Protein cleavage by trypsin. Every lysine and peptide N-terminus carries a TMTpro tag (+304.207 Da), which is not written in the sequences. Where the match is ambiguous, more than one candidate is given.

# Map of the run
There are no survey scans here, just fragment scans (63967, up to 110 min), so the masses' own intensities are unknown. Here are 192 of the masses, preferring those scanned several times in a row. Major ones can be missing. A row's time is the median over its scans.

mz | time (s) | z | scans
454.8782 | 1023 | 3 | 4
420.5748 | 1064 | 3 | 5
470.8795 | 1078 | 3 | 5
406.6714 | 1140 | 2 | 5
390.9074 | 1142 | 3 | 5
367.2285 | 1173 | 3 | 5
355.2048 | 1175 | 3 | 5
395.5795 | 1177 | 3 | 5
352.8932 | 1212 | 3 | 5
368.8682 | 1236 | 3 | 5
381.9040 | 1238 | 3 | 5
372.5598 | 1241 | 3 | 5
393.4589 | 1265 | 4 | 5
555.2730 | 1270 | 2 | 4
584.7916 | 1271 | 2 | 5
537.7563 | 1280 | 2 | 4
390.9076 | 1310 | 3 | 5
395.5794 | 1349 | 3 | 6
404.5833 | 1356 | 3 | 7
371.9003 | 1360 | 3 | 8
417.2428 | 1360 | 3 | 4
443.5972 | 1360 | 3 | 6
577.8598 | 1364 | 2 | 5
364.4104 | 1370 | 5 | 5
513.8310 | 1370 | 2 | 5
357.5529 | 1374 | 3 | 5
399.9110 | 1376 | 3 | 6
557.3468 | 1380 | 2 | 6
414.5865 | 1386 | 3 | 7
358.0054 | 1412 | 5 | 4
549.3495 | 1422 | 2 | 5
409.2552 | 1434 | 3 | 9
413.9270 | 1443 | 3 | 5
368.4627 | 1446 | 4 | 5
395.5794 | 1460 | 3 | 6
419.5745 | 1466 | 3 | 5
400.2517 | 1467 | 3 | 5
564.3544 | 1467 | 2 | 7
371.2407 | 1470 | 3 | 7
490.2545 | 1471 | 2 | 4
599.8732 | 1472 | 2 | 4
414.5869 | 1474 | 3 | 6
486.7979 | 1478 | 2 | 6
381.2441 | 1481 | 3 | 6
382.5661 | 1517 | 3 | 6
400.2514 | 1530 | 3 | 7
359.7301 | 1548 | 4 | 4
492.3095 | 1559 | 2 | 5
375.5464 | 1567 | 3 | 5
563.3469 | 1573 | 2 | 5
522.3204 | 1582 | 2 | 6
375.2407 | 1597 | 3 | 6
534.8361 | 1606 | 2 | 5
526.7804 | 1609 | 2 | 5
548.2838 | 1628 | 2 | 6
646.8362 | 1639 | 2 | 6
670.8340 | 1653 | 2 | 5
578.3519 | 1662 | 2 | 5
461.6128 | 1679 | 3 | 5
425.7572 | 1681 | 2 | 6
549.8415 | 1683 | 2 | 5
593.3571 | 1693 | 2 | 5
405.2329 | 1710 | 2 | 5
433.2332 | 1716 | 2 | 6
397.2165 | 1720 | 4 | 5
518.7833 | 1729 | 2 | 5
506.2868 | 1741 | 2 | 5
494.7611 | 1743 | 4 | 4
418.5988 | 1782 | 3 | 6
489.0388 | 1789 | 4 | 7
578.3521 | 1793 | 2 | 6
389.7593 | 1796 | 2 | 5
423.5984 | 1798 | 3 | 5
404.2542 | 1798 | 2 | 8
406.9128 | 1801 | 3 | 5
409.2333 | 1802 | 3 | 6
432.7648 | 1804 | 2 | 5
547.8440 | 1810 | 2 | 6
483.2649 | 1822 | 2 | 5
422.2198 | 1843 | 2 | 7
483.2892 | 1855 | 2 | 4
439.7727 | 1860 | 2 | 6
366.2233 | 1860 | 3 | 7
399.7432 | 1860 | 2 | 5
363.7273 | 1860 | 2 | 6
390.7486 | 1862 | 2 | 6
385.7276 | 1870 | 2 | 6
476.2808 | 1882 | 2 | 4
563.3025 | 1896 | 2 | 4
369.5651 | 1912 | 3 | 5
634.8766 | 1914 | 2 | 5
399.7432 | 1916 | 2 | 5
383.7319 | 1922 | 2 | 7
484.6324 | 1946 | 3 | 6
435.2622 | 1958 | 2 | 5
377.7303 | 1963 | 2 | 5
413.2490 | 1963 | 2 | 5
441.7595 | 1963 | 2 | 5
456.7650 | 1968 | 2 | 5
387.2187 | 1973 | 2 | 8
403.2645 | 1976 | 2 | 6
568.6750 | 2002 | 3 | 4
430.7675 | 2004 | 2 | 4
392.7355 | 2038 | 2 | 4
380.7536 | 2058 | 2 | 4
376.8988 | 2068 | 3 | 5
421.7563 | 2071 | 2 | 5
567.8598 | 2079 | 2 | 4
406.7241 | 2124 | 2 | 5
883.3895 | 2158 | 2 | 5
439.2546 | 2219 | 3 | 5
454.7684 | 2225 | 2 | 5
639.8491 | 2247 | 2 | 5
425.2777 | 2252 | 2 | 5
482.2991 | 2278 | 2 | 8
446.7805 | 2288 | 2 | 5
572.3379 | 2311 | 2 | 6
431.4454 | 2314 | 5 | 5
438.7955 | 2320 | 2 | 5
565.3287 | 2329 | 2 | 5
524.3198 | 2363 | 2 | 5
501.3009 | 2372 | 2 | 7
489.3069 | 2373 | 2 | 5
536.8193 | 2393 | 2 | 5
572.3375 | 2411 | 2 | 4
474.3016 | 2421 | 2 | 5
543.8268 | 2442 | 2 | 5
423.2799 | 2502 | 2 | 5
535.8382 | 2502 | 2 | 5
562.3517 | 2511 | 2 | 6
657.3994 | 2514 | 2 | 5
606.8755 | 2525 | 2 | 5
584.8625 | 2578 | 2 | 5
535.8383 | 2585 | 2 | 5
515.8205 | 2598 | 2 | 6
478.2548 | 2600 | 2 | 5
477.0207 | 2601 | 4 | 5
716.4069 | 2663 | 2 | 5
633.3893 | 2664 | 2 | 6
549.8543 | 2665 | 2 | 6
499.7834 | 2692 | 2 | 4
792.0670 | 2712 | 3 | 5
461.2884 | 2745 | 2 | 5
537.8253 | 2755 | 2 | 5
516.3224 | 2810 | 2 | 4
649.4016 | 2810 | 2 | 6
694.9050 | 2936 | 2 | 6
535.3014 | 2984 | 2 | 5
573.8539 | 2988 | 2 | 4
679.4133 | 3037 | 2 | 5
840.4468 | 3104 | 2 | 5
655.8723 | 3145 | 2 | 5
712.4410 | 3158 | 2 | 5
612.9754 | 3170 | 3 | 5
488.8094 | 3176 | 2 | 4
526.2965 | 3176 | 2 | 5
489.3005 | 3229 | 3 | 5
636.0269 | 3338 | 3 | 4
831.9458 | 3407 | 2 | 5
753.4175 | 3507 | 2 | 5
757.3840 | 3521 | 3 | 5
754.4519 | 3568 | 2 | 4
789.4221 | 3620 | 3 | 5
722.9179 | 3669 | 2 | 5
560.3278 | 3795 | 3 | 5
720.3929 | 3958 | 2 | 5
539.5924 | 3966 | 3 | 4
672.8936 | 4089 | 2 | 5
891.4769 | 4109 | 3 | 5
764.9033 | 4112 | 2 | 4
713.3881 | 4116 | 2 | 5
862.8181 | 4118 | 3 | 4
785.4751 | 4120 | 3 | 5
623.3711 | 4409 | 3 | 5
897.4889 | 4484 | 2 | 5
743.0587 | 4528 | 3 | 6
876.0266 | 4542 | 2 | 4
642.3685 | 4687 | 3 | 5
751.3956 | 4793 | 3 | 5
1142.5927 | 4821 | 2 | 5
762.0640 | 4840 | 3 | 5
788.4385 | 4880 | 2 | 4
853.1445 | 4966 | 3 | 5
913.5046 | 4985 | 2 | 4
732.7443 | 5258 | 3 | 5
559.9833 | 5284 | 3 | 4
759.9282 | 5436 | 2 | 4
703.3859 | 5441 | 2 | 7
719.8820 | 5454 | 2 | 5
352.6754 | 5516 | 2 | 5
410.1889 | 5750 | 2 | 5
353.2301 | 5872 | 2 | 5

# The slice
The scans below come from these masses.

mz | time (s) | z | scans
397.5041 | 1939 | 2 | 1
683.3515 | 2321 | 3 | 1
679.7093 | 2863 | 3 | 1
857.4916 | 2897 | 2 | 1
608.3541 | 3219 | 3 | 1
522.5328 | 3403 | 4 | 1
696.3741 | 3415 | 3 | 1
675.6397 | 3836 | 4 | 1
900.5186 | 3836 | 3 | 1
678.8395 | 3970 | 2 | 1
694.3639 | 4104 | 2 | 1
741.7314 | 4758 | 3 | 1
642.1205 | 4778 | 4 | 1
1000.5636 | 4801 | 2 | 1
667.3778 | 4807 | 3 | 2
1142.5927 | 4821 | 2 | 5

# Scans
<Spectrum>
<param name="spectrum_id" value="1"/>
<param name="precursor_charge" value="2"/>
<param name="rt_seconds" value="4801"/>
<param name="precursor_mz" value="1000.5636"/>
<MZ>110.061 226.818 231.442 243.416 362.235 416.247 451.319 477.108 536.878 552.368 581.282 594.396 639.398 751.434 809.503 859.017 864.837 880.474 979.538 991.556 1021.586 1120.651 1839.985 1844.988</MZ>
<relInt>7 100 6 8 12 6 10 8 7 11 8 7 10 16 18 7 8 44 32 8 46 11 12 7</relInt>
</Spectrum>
Best candidate: GIFEEVPDGLSTK
Confidence in the match: almost certain, 99%
Peaks accounted for:
| m/z | ion |
|---|---|
| 362.235 | b1 |
| 451.319 | y1 |
| 552.368 | y2 |
| 594.396 | a3 |
| 639.398 | y3 |
| 751.434 | b4 |
| 809.503 | y5 |
| 880.474 | b5 |
| 979.538 | b6 |
| 991.556 | precursor-H2O 2+ |
| 1021.586 | y7 |
| 1120.651 | y8 |

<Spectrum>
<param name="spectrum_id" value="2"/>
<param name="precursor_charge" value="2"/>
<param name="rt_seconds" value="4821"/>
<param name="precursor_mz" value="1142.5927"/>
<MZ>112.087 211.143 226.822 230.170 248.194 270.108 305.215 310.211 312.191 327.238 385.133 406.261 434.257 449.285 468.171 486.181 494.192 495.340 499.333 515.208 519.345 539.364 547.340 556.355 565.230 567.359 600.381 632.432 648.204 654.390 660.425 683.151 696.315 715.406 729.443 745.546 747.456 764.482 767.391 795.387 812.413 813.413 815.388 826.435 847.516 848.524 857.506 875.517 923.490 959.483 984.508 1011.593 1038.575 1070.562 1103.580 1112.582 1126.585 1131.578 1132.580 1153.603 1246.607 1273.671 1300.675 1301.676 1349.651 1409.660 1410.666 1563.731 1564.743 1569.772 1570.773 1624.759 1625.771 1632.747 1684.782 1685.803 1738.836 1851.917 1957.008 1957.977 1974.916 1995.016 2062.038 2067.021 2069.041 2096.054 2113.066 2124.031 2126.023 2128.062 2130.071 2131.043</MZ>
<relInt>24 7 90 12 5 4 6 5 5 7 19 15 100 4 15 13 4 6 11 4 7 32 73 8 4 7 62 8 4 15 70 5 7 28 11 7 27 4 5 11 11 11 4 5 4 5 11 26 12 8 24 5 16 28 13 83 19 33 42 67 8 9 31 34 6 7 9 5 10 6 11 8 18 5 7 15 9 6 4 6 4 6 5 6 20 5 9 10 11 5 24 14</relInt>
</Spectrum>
Best candidate: unknown

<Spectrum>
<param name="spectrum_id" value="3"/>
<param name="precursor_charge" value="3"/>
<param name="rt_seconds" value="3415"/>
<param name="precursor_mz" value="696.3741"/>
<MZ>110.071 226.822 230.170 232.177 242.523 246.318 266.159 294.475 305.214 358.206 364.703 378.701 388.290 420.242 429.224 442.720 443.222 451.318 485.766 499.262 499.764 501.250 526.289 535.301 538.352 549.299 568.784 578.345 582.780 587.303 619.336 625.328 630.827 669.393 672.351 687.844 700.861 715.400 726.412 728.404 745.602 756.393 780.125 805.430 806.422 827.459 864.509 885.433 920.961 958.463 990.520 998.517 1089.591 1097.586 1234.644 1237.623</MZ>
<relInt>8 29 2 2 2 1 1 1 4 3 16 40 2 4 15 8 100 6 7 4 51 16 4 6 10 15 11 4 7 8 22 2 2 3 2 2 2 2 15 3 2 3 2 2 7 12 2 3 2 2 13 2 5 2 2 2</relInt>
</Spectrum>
Best candidate: DAAGHELVYTGMSK
Confidence in the match: almost certain, 99%
Peaks accounted for:
| m/z | ion |
|---|---|
| 110.071 | imm H |
| 305.214 | intact tag |
| 378.701 | b5 2+ |
| 420.242 | b1 |
| 443.222 | b6 2+ |
| 451.318 | y1 |
| 499.764 | b7 2+ |
| 538.352 | y2 |
| 549.299 | b8 2+ |
| 619.336 | b4 |
| 630.827 | b9 2+ |
| 669.393 | y3 |
| 672.351 | b10-H2O 2+ |
| 700.861 | b11-H2O 2+ |
| 726.412 | y4 |
| 728.404 | a5 |
| 756.393 | b5 |
| 827.459 | y5 |
| 885.433 | b6 |
| 990.520 | y6 |
| 998.517 | b7 |
| 1089.591 | y7 |
| 1097.586 | b8 |

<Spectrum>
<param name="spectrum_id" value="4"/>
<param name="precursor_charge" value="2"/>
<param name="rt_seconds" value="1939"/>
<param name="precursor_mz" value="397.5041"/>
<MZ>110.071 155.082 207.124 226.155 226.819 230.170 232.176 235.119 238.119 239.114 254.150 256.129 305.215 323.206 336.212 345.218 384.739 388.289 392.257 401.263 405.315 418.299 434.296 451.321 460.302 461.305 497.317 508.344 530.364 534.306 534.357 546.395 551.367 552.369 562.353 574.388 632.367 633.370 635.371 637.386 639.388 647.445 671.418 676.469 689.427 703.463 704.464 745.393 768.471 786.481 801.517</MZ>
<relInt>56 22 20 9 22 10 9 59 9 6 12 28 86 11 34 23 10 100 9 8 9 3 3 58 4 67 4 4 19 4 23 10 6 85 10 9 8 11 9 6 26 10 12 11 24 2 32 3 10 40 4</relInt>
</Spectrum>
Best candidate: none found

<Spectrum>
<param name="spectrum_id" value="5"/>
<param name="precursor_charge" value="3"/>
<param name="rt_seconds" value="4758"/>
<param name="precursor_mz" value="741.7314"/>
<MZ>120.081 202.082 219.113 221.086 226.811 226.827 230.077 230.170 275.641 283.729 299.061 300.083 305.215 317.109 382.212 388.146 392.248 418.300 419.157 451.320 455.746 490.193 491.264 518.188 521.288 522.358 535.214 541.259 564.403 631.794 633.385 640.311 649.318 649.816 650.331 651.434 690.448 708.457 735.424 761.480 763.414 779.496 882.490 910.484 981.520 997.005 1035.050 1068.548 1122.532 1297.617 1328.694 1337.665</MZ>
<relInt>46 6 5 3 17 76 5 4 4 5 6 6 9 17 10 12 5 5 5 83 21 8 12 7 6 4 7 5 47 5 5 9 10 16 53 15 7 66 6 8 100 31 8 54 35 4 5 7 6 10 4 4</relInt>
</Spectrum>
Best candidate: SEELFASNDFAGSLK
Confidence in the match: almost certain, 99%
Peaks accounted for:
| m/z | ion |
|---|---|
| 120.081 | imm F |
| 202.082 | SN internal |
| 219.113 | FA internal |
| 230.077 | ND internal |
| 305.215 | intact tag |
| 317.109 | SND internal |
| 388.146 | ASND internal |
| 392.248 | b1 |
| 451.320 | y1 |
| 521.288 | b2 |
| 564.403 | y2 |
| 650.331 | b3 |
| 651.434 | y3 |
| 690.448 | y4-H2O |
| 708.457 | y4 |
| 735.424 | a4 |
| 761.480 | y5-H2O |
| 763.414 | b4 |
| 779.496 | y5 |
| 882.490 | a5 |
| 910.484 | b5 |
| 981.520 | b6 |
| 1068.548 | b7 |
| 1297.617 | b9 |

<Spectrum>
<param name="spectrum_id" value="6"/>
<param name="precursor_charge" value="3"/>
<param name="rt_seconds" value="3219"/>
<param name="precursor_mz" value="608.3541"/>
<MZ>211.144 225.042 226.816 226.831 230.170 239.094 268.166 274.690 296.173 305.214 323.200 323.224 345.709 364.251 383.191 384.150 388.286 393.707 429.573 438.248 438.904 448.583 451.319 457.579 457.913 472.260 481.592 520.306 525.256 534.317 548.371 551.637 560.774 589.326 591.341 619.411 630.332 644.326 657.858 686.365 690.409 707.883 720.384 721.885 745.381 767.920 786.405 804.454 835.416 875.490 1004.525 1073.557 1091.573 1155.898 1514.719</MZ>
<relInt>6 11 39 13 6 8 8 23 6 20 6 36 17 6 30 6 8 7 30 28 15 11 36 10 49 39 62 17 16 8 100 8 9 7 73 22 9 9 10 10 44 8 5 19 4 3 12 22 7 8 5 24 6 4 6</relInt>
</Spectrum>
Best candidate: TNAVNAESIAPK
Confidence in the match: almost certain, 99%
Peaks accounted for:
| m/z | ion |
|---|---|
| 274.690 | y2 2+ |
| 305.214 | intact tag |
| 451.319 | y1 |
| 520.306 | b2 |
| 548.371 | y2 |
| 591.341 | b3 |
| 619.411 | y3 |
| 690.409 | b4 |
| 804.454 | b5 |
| 875.490 | b6 |
| 1004.525 | b7 |
| 1073.557 | b8-H2O |
| 1091.573 | b8 |

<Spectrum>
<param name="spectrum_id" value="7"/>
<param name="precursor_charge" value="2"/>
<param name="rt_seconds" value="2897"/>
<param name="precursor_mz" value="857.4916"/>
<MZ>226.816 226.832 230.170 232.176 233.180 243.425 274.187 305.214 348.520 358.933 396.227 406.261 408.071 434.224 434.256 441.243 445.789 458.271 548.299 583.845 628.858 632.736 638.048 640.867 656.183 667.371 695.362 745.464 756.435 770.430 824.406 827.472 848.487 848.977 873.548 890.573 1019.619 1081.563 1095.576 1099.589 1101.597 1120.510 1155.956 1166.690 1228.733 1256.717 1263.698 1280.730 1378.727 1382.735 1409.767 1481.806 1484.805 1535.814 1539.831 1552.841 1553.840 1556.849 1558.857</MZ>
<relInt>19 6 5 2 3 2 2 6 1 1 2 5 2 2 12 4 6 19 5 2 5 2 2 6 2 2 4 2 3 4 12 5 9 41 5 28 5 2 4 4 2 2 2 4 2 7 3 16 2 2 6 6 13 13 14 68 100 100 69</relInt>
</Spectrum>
Best candidate: ENFEKPSVR
Confidence in the match: almost certain, 99%
Peaks accounted for:
| m/z | ion |
|---|---|
| 274.187 | y2 |
| 305.214 | intact tag |
| 406.261 | a1 |
| 434.256 | b1 |
| 441.243 | y4-NH3 |
| 445.789 | y5 2+ |
| 458.271 | y4 |
| 548.299 | b2 |
| 583.845 | y7 2+ |
| 628.858 | b5 2+ |
| 640.867 | y8 2+ |
| 667.371 | a3 |
| 695.362 | b3 |
| 770.430 | b8 2+ |
| 824.406 | b4 |
| 848.487 | precursor-H2O 2+ |
| 848.977 | precursor-NH3 2+ |
| 873.548 | y5-NH3 |
| 890.573 | y5 |
| 1019.619 | y6 |
| 1166.690 | y7 |
| 1256.717 | b5 |
| 1263.698 | y8-NH3 |
| 1280.730 | y8 |

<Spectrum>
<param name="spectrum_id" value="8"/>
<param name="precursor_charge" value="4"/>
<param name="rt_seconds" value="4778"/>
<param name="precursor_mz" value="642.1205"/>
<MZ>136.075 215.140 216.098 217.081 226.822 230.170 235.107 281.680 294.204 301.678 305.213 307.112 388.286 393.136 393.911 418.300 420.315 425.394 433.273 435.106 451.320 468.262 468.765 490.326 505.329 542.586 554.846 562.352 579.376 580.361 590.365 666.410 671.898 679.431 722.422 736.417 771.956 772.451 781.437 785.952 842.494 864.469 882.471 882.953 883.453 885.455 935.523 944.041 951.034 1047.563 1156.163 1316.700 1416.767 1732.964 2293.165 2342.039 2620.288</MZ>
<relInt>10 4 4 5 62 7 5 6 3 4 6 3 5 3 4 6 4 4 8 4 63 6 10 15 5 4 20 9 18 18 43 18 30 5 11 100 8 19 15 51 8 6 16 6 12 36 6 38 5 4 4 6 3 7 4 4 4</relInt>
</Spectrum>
Best candidate: EIKEAYEVLTDSQK
Confidence in the match: almost certain, 98%
Peaks accounted for:
| m/z | ion |
|---|---|
| 136.075 | imm Y |
| 215.140 | LT internal |
| 216.098 | SQ internal |
| 217.081 | TD internal |
| 235.107 | AY internal |
| 281.680 | y2-NH3 2+ |
| 305.213 | intact tag |
| 451.320 | y1 |
| 490.326 | b3 2+ |
| 554.846 | b4 2+ |
| 562.352 | y2-NH3 |
| 579.376 | y2 |
| 590.365 | b5 2+ |
| 666.410 | y3 |
| 671.898 | b6 2+ |
| 736.417 | b7 2+ |
| 781.437 | y4 |
| 785.952 | b8 2+ |
| 842.494 | b9 2+ |
| 864.469 | y5-H2O |

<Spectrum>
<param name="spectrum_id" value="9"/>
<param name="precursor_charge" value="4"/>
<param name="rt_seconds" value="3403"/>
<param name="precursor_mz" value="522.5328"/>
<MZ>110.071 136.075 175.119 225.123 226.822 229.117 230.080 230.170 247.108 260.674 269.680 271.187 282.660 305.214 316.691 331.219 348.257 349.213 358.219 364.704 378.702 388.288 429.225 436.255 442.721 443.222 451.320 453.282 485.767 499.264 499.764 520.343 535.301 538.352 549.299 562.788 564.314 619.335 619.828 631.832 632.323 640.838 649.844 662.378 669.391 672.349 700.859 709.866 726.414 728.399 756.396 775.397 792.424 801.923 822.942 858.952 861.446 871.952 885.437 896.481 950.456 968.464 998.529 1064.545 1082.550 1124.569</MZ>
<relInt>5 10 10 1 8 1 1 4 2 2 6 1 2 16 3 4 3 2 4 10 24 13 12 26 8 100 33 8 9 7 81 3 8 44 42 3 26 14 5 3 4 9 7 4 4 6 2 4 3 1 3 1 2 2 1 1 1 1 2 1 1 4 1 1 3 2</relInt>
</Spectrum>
Same neutral mass as scan 3, in a different charge state and at about the same time. The peaks in common include scan 3's b6 2+, b7, b7 2+, b8 2+, y1, y2, y3 and y4.
Best candidate: DAAGHELVYTGMSK
Confidence in the match: almost certain, 99%
Peaks accounted for:
| m/z | ion |
|---|---|
| 110.071 | imm H |
| 136.075 | imm Y |
| 260.674 | y2-H2O 2+ |
| 269.680 | y2 2+ |
| 305.214 | intact tag |
| 378.702 | b5 2+ |
| 443.222 | b6 2+ |
| 451.320 | y1 |
| 499.764 | b7 2+ |
| 520.343 | y2-H2O |
| 538.352 | y2 |
| 549.299 | b8 2+ |
| 619.335 | b4 |
| 669.391 | y3 |
| 672.349 | b10-H2O 2+ |
| 700.859 | b11-H2O 2+ |
| 709.866 | b11 2+ |
| 726.414 | y4 |
| 728.399 | a5 |
| 756.396 | b5 |
| 885.437 | b6 |
| 998.529 | b7 |

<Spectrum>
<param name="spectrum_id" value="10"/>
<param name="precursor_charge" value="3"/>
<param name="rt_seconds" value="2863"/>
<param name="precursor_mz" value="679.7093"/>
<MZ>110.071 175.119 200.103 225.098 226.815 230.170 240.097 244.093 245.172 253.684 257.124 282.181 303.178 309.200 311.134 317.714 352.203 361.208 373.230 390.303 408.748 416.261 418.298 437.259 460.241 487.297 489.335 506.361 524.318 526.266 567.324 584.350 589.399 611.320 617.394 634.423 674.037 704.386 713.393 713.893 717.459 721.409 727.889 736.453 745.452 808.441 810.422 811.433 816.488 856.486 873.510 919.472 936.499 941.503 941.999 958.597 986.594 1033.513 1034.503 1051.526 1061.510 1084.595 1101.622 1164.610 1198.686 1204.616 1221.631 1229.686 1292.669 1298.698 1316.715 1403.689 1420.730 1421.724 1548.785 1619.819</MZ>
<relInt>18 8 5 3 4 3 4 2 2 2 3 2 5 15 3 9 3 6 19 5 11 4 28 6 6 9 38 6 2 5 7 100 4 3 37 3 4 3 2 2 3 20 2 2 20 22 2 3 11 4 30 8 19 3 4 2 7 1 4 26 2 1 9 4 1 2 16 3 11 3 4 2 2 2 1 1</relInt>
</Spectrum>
Best candidate: LAQQAGIDQSHPALQR
Confidence in the match: almost certain, 99%
Peaks accounted for:
| m/z | ion |
|---|---|
| 110.071 | imm H |
| 175.119 | y1 |
| 200.103 | AQ internal |
| 225.098 | SH internal |
| 244.093 | DQ internal |
| 257.124 | QQ internal |
| 282.181 | PAL internal |
| 303.178 | y2 |
| 361.208 | y6 2+ |
| 390.303 | a1 |
| 416.261 | y3 |
| 418.298 | b1 |
| 460.241 | y8-NH3 2+ |
| 487.297 | y4 |
| 489.335 | b2 |
| 526.266 | y9 2+ |
| 567.324 | y5-NH3 |
| 584.350 | y5 |
| 589.399 | a3 |
| 611.320 | y11 2+ |
| 617.394 | b3 |
| 674.037 | precursor-NH3 3+ |
| 704.386 | y6-NH3 |
| 717.459 | a4 |
| 721.409 | y6 |
| 745.452 | b4 |
| 808.441 | y7 |
| 810.422 | y15 2+ |
| 811.433 | b13 2+ |
| 816.488 | b5 |
| 856.486 | b6-NH3 |
| 873.510 | b6 |
| 919.472 | y8-NH3 |
| 936.499 | y8 |
| 958.597 | a7 |
| 986.594 | b7 |
| 1033.513 | y9-H2O |
| 1034.503 | y9-NH3 |
| 1051.526 | y9 |
| 1084.595 | b8-NH3 |
| 1101.622 | b8 |
| 1164.610 | y10 |
| 1204.616 | y11-NH3 |
| 1221.631 | y11 |
| 1229.686 | b9 |
| 1292.669 | y12 |
| 1298.698 | b10-H2O |
| 1316.715 | b10 |
| 1403.689 | y13-NH3 |
| 1420.730 | y13 |
| 1421.724 | y13 M+1 |
| 1548.785 | y14 |
| 1619.819 | y15 |

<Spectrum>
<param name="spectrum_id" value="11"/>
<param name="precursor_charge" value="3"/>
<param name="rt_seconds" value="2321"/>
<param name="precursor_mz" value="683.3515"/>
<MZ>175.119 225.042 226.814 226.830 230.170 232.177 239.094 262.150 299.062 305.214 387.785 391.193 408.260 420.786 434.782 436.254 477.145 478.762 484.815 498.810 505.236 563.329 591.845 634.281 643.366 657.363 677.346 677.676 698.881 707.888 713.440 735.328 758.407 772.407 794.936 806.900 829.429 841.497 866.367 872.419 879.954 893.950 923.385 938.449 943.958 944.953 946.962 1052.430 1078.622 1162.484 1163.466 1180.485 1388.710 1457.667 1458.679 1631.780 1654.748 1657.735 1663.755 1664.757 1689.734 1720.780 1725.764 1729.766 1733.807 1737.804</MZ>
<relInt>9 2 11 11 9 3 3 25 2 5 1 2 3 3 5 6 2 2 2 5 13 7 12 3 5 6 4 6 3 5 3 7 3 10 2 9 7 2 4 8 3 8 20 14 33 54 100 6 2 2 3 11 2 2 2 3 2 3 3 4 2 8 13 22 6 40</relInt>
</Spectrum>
Best candidate: MKQEGMTENESR
Confidence in the match: almost certain, 99%
Peaks accounted for:
| m/z | ion |
|---|---|
| 175.119 | y1 |
| 262.150 | y2 |
| 305.214 | intact tag |
| 391.193 | y3 |
| 408.260 | a1 |
| 434.782 | b2 2+ |
| 436.254 | b1 |
| 498.810 | b3 2+ |
| 505.236 | y4 |
| 563.329 | b4 2+ |
| 591.845 | b5 2+ |
| 634.281 | y5 |
| 657.363 | b6 2+ |
| 677.346 | precursor-H2O 3+ |
| 677.676 | precursor-NH3 3+ |
| 698.881 | b7-H2O 2+ |
| 707.888 | b7 2+ |
| 735.328 | y6 |
| 772.407 | b8 2+ |
| 806.900 | y11 2+ |
| 829.429 | b9 2+ |
| 866.367 | y7 |
| 893.950 | b10 2+ |
| 923.385 | y8 |
| 1052.430 | y9 |
| 1162.484 | y10-H2O |
| 1163.466 | y10-NH3 |
| 1180.485 | y10 |

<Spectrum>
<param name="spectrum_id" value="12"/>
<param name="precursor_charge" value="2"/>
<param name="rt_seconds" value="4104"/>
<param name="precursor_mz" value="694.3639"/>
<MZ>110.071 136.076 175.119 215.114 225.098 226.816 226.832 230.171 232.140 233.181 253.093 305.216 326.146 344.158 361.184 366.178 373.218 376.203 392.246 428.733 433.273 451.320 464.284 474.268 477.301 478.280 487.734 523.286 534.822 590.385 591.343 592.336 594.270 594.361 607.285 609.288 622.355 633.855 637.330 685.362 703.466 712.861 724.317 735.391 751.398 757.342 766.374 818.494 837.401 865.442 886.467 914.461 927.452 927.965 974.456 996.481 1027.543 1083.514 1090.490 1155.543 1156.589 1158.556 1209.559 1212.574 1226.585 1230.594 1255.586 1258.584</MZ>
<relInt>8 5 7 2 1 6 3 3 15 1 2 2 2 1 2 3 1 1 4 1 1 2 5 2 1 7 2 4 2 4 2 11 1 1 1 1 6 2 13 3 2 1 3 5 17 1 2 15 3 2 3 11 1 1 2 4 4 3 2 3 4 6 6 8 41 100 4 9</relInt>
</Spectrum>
Best candidate: SMVEYLEGR
Confidence in the match: almost certain, 99%
Peaks accounted for:
| m/z | ion |
|---|---|
| 136.076 | imm Y |
| 175.119 | y1 |
| 215.114 | y2-NH3 |
| 232.140 | y2 |
| 305.216 | intact tag |
| 344.158 | y3-NH3 |
| 361.184 | y3 |
| 392.246 | b1 |
| 474.268 | y4 |
| 523.286 | b2 |
| 594.361 | a3 |
| 622.355 | b3 |
| 637.330 | y5 |
| 685.362 | precursor-H2O 2+ |
| 751.398 | b4 |
| 766.374 | y6 |
| 865.442 | y7 |
| 886.467 | a5 |
| 914.461 | b5 |
| 996.481 | y8 |
| 1027.543 | b6 |
| 1156.589 | b7 |

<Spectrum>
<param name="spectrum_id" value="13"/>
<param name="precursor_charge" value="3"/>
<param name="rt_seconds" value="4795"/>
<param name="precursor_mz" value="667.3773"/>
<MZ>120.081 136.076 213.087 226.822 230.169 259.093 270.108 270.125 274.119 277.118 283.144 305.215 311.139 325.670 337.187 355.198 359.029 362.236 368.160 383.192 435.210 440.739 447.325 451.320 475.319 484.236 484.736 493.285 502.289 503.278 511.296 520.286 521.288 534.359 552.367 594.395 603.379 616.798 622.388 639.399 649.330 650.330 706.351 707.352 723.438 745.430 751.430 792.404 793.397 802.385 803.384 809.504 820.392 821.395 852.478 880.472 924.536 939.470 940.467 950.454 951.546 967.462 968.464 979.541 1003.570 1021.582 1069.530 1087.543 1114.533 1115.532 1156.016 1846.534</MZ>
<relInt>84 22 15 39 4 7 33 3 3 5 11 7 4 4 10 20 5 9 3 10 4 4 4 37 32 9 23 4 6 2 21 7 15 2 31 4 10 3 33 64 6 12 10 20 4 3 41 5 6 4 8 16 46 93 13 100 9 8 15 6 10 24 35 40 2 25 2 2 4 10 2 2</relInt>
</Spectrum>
The same neutral mass as scan 1, in a different charge state and at about the same time. The peaks in common include scan 1's b4, b5, b6, y1, y2, y3, y5 and y7.
Best candidate: GIFEEVPDGLSTK
Confidence in the match: almost certain, 99%
Peaks accounted for:
| m/z | ion |
|---|---|
| 120.081 | imm F |
| 213.087 | PD internal |
| 259.093 | EE internal |
| 270.108 | PDG internal |
| 277.118 | FE internal |
| 305.215 | intact tag |
| 362.236 | b1 |
| 383.192 | PDGL internal |
| 447.325 | a2 |
| 451.320 | y1 |
| 475.319 | b2 |
| 502.289 | y7-H2O 2+ |
| 511.296 | y7 2+ |
| 534.359 | y2-H2O |
| 552.367 | y2 |
| 594.395 | a3 |
| 622.388 | b3 |
| 639.399 | y3 |
| 723.438 | a4 |
| 751.430 | b4 |
| 809.504 | y5 |
| 852.478 | a5 |
| 880.472 | b5 |
| 924.536 | y6 |
| 951.546 | a6 |
| 979.541 | b6 |
| 1003.570 | y7-H2O |
| 1021.582 | y7 |

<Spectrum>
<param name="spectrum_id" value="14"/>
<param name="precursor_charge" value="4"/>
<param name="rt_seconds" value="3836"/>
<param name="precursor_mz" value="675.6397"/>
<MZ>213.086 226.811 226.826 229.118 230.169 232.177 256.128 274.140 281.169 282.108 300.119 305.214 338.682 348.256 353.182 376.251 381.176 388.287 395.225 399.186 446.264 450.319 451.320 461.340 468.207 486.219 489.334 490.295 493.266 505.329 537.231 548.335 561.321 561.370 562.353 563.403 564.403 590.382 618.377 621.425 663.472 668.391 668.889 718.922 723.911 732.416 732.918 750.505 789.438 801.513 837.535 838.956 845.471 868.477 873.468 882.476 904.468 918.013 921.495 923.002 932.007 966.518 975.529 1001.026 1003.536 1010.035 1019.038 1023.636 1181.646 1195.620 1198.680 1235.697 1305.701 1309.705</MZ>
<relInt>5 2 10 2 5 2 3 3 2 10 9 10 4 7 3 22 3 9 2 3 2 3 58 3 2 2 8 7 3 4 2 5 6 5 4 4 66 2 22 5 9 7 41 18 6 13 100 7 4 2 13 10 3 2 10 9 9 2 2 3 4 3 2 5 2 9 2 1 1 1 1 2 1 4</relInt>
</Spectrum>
Best candidate: ANADLDKQPDSVSSVLK
Confidence in the match: almost certain, 99%
Peaks accounted for:
| m/z | ion |
|---|---|
| 213.086 | PD internal |
| 229.118 | DL internal |
| 256.128 | SVS-H2O internal |
| 274.140 | SVS internal |
| 282.108 | PDS-H2O internal |
| 300.119 | PDS internal |
| 305.214 | intact tag |
| 348.256 | a1 |
| 376.251 | b1 |
| 399.186 | PDSV internal |
| 451.320 | y1 |
| 486.219 | PDSVS internal |
| 490.295 | b2 |
| 548.335 | DK internal |
| 561.370 | KQ internal |
| 564.403 | y2 |
| 663.472 | y3 |
| 668.889 | b7 2+ |
| 723.911 | b8-H2O 2+ |
| 732.918 | b8 2+ |
| 750.505 | y4 |
| 789.438 | b5 |
| 837.535 | y5 |
| 838.956 | b10 2+ |
| 873.468 | b11-H2O 2+ |
| 882.476 | b11 2+ |
| 904.468 | b6 |
| 923.002 | b12-H2O 2+ |
| 932.007 | b12 2+ |
| 966.518 | b13-H2O 2+ |
| 975.529 | b13 2+ |
| 1010.035 | b14-H2O 2+ |
| 1019.038 | b14 2+ |
| 1023.636 | y7 |

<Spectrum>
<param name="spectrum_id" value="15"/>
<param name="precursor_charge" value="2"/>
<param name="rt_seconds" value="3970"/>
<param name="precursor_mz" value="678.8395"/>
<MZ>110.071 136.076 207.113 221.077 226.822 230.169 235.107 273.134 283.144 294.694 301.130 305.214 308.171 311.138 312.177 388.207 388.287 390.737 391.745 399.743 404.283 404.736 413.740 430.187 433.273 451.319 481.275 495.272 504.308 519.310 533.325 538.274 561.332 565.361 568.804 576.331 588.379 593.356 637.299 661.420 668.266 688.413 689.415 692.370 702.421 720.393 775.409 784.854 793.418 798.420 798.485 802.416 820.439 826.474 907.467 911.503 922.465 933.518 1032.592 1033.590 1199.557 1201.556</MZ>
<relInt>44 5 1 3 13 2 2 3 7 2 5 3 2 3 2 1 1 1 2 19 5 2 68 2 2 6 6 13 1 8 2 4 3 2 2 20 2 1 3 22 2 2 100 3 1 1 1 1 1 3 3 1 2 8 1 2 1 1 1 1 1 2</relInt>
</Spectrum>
Best candidate: VDGLHYFSD
Confidence in the match: almost certain, 98%
Peaks accounted for:
| m/z | ion |
|---|---|
| 110.071 | imm H |
| 136.076 | imm Y |
| 207.113 | FS-CO internal |
| 221.077 | y2 |
| 235.107 | FS internal |
| 273.134 | HY-CO internal |
| 283.144 | YF-CO internal |
| 301.130 | HY internal |
| 305.214 | intact tag |
| 308.171 | GLH internal |
| 311.138 | YF internal |
| 404.283 | b1 |
| 404.736 | b5-H2O 2+ |
| 413.740 | b5 2+ |
| 495.272 | b6 2+ |
| 519.310 | b2 |
| 568.804 | b7 2+ |
| 576.331 | b3 |
| 661.420 | a4 |
| 668.266 | y5 |
| 689.415 | b4 |
| 826.474 | b5 |

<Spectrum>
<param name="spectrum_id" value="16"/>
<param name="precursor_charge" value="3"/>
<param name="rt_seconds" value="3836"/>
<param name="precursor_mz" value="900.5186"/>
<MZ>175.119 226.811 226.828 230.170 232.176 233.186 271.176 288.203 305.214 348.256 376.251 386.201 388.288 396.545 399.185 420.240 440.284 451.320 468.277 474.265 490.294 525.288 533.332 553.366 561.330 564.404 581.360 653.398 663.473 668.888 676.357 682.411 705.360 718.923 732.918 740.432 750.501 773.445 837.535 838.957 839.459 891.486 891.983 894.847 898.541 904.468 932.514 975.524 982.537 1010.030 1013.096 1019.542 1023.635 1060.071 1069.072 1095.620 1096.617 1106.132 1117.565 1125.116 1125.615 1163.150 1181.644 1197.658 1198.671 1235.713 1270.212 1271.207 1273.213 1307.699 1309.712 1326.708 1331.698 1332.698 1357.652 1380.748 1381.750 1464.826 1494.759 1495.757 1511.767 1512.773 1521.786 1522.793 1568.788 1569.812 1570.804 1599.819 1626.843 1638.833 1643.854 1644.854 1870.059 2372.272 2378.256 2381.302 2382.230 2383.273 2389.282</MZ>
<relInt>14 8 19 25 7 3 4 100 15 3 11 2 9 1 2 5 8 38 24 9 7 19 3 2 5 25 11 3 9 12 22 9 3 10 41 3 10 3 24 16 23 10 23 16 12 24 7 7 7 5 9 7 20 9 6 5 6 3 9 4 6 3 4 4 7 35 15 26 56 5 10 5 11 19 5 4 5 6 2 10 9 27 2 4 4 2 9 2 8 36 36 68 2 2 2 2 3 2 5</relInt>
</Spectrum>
Same neutral mass as scan 14, in a different charge state and at about the same time. Shared peaks include scan 14's b10 2+, b13 2+, y1, y2, y3, y4, y5 and y7.
Best candidate: ANADLDKQPDSVSSVLK
Confidence in the match: almost certain, 99%
Peaks accounted for:
| m/z | ion |
|---|---|
| 305.214 | intact tag |
| 348.256 | a1 |
| 376.251 | b1 |
| 399.185 | PDSV internal |
| 451.320 | y1 |
| 490.294 | b2 |
| 533.332 | a3 |
| 561.330 | b3 |
| 564.404 | y2 |
| 663.473 | y3 |
| 668.888 | b7 2+ |
| 676.357 | b4 |
| 732.918 | b8 2+ |
| 750.501 | y4 |
| 773.445 | DKQP internal |
| 837.535 | y5 |
| 838.957 | b10 2+ |
| 839.459 | b10 2+ M+1 |
| 894.847 | precursor-NH3 3+ |
| 898.541 | y11 2+ |
| 904.468 | b6 |
| 975.524 | b13 2+ |
| 1010.030 | b14-H2O 2+ |
| 1023.635 | y7 |
| 1096.617 | y15-H2O 2+ |
| 1125.116 | b16 2+ |
| 1125.615 | b16 2+ M+1 |
| 1235.713 | y9 |
| 1464.826 | b8 |

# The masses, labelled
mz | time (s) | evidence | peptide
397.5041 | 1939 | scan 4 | unlabelled
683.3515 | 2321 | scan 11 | MKQEGMTENESR
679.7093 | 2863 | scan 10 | LAQQAGIDQSHPALQR
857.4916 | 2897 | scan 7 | ENFEKPSVR
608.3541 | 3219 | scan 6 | TNAVNAESIAPK
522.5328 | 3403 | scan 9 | DAAGHELVYTGMSK
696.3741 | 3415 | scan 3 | DAAGHELVYTGMSK
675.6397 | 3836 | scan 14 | ANADLDKQPDSVSSVLK
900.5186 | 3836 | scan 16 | ANADLDKQPDSVSSVLK
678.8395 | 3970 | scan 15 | VDGLHYFSD
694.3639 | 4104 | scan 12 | SMVEYLEGR
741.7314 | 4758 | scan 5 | SEELFASNDFAGSLK
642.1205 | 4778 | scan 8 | EIKEAYEVLTDSQK
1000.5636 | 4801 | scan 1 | GIFEEVPDGLSTK
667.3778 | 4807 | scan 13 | GIFEEVPDGLSTK
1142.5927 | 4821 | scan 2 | unlabelled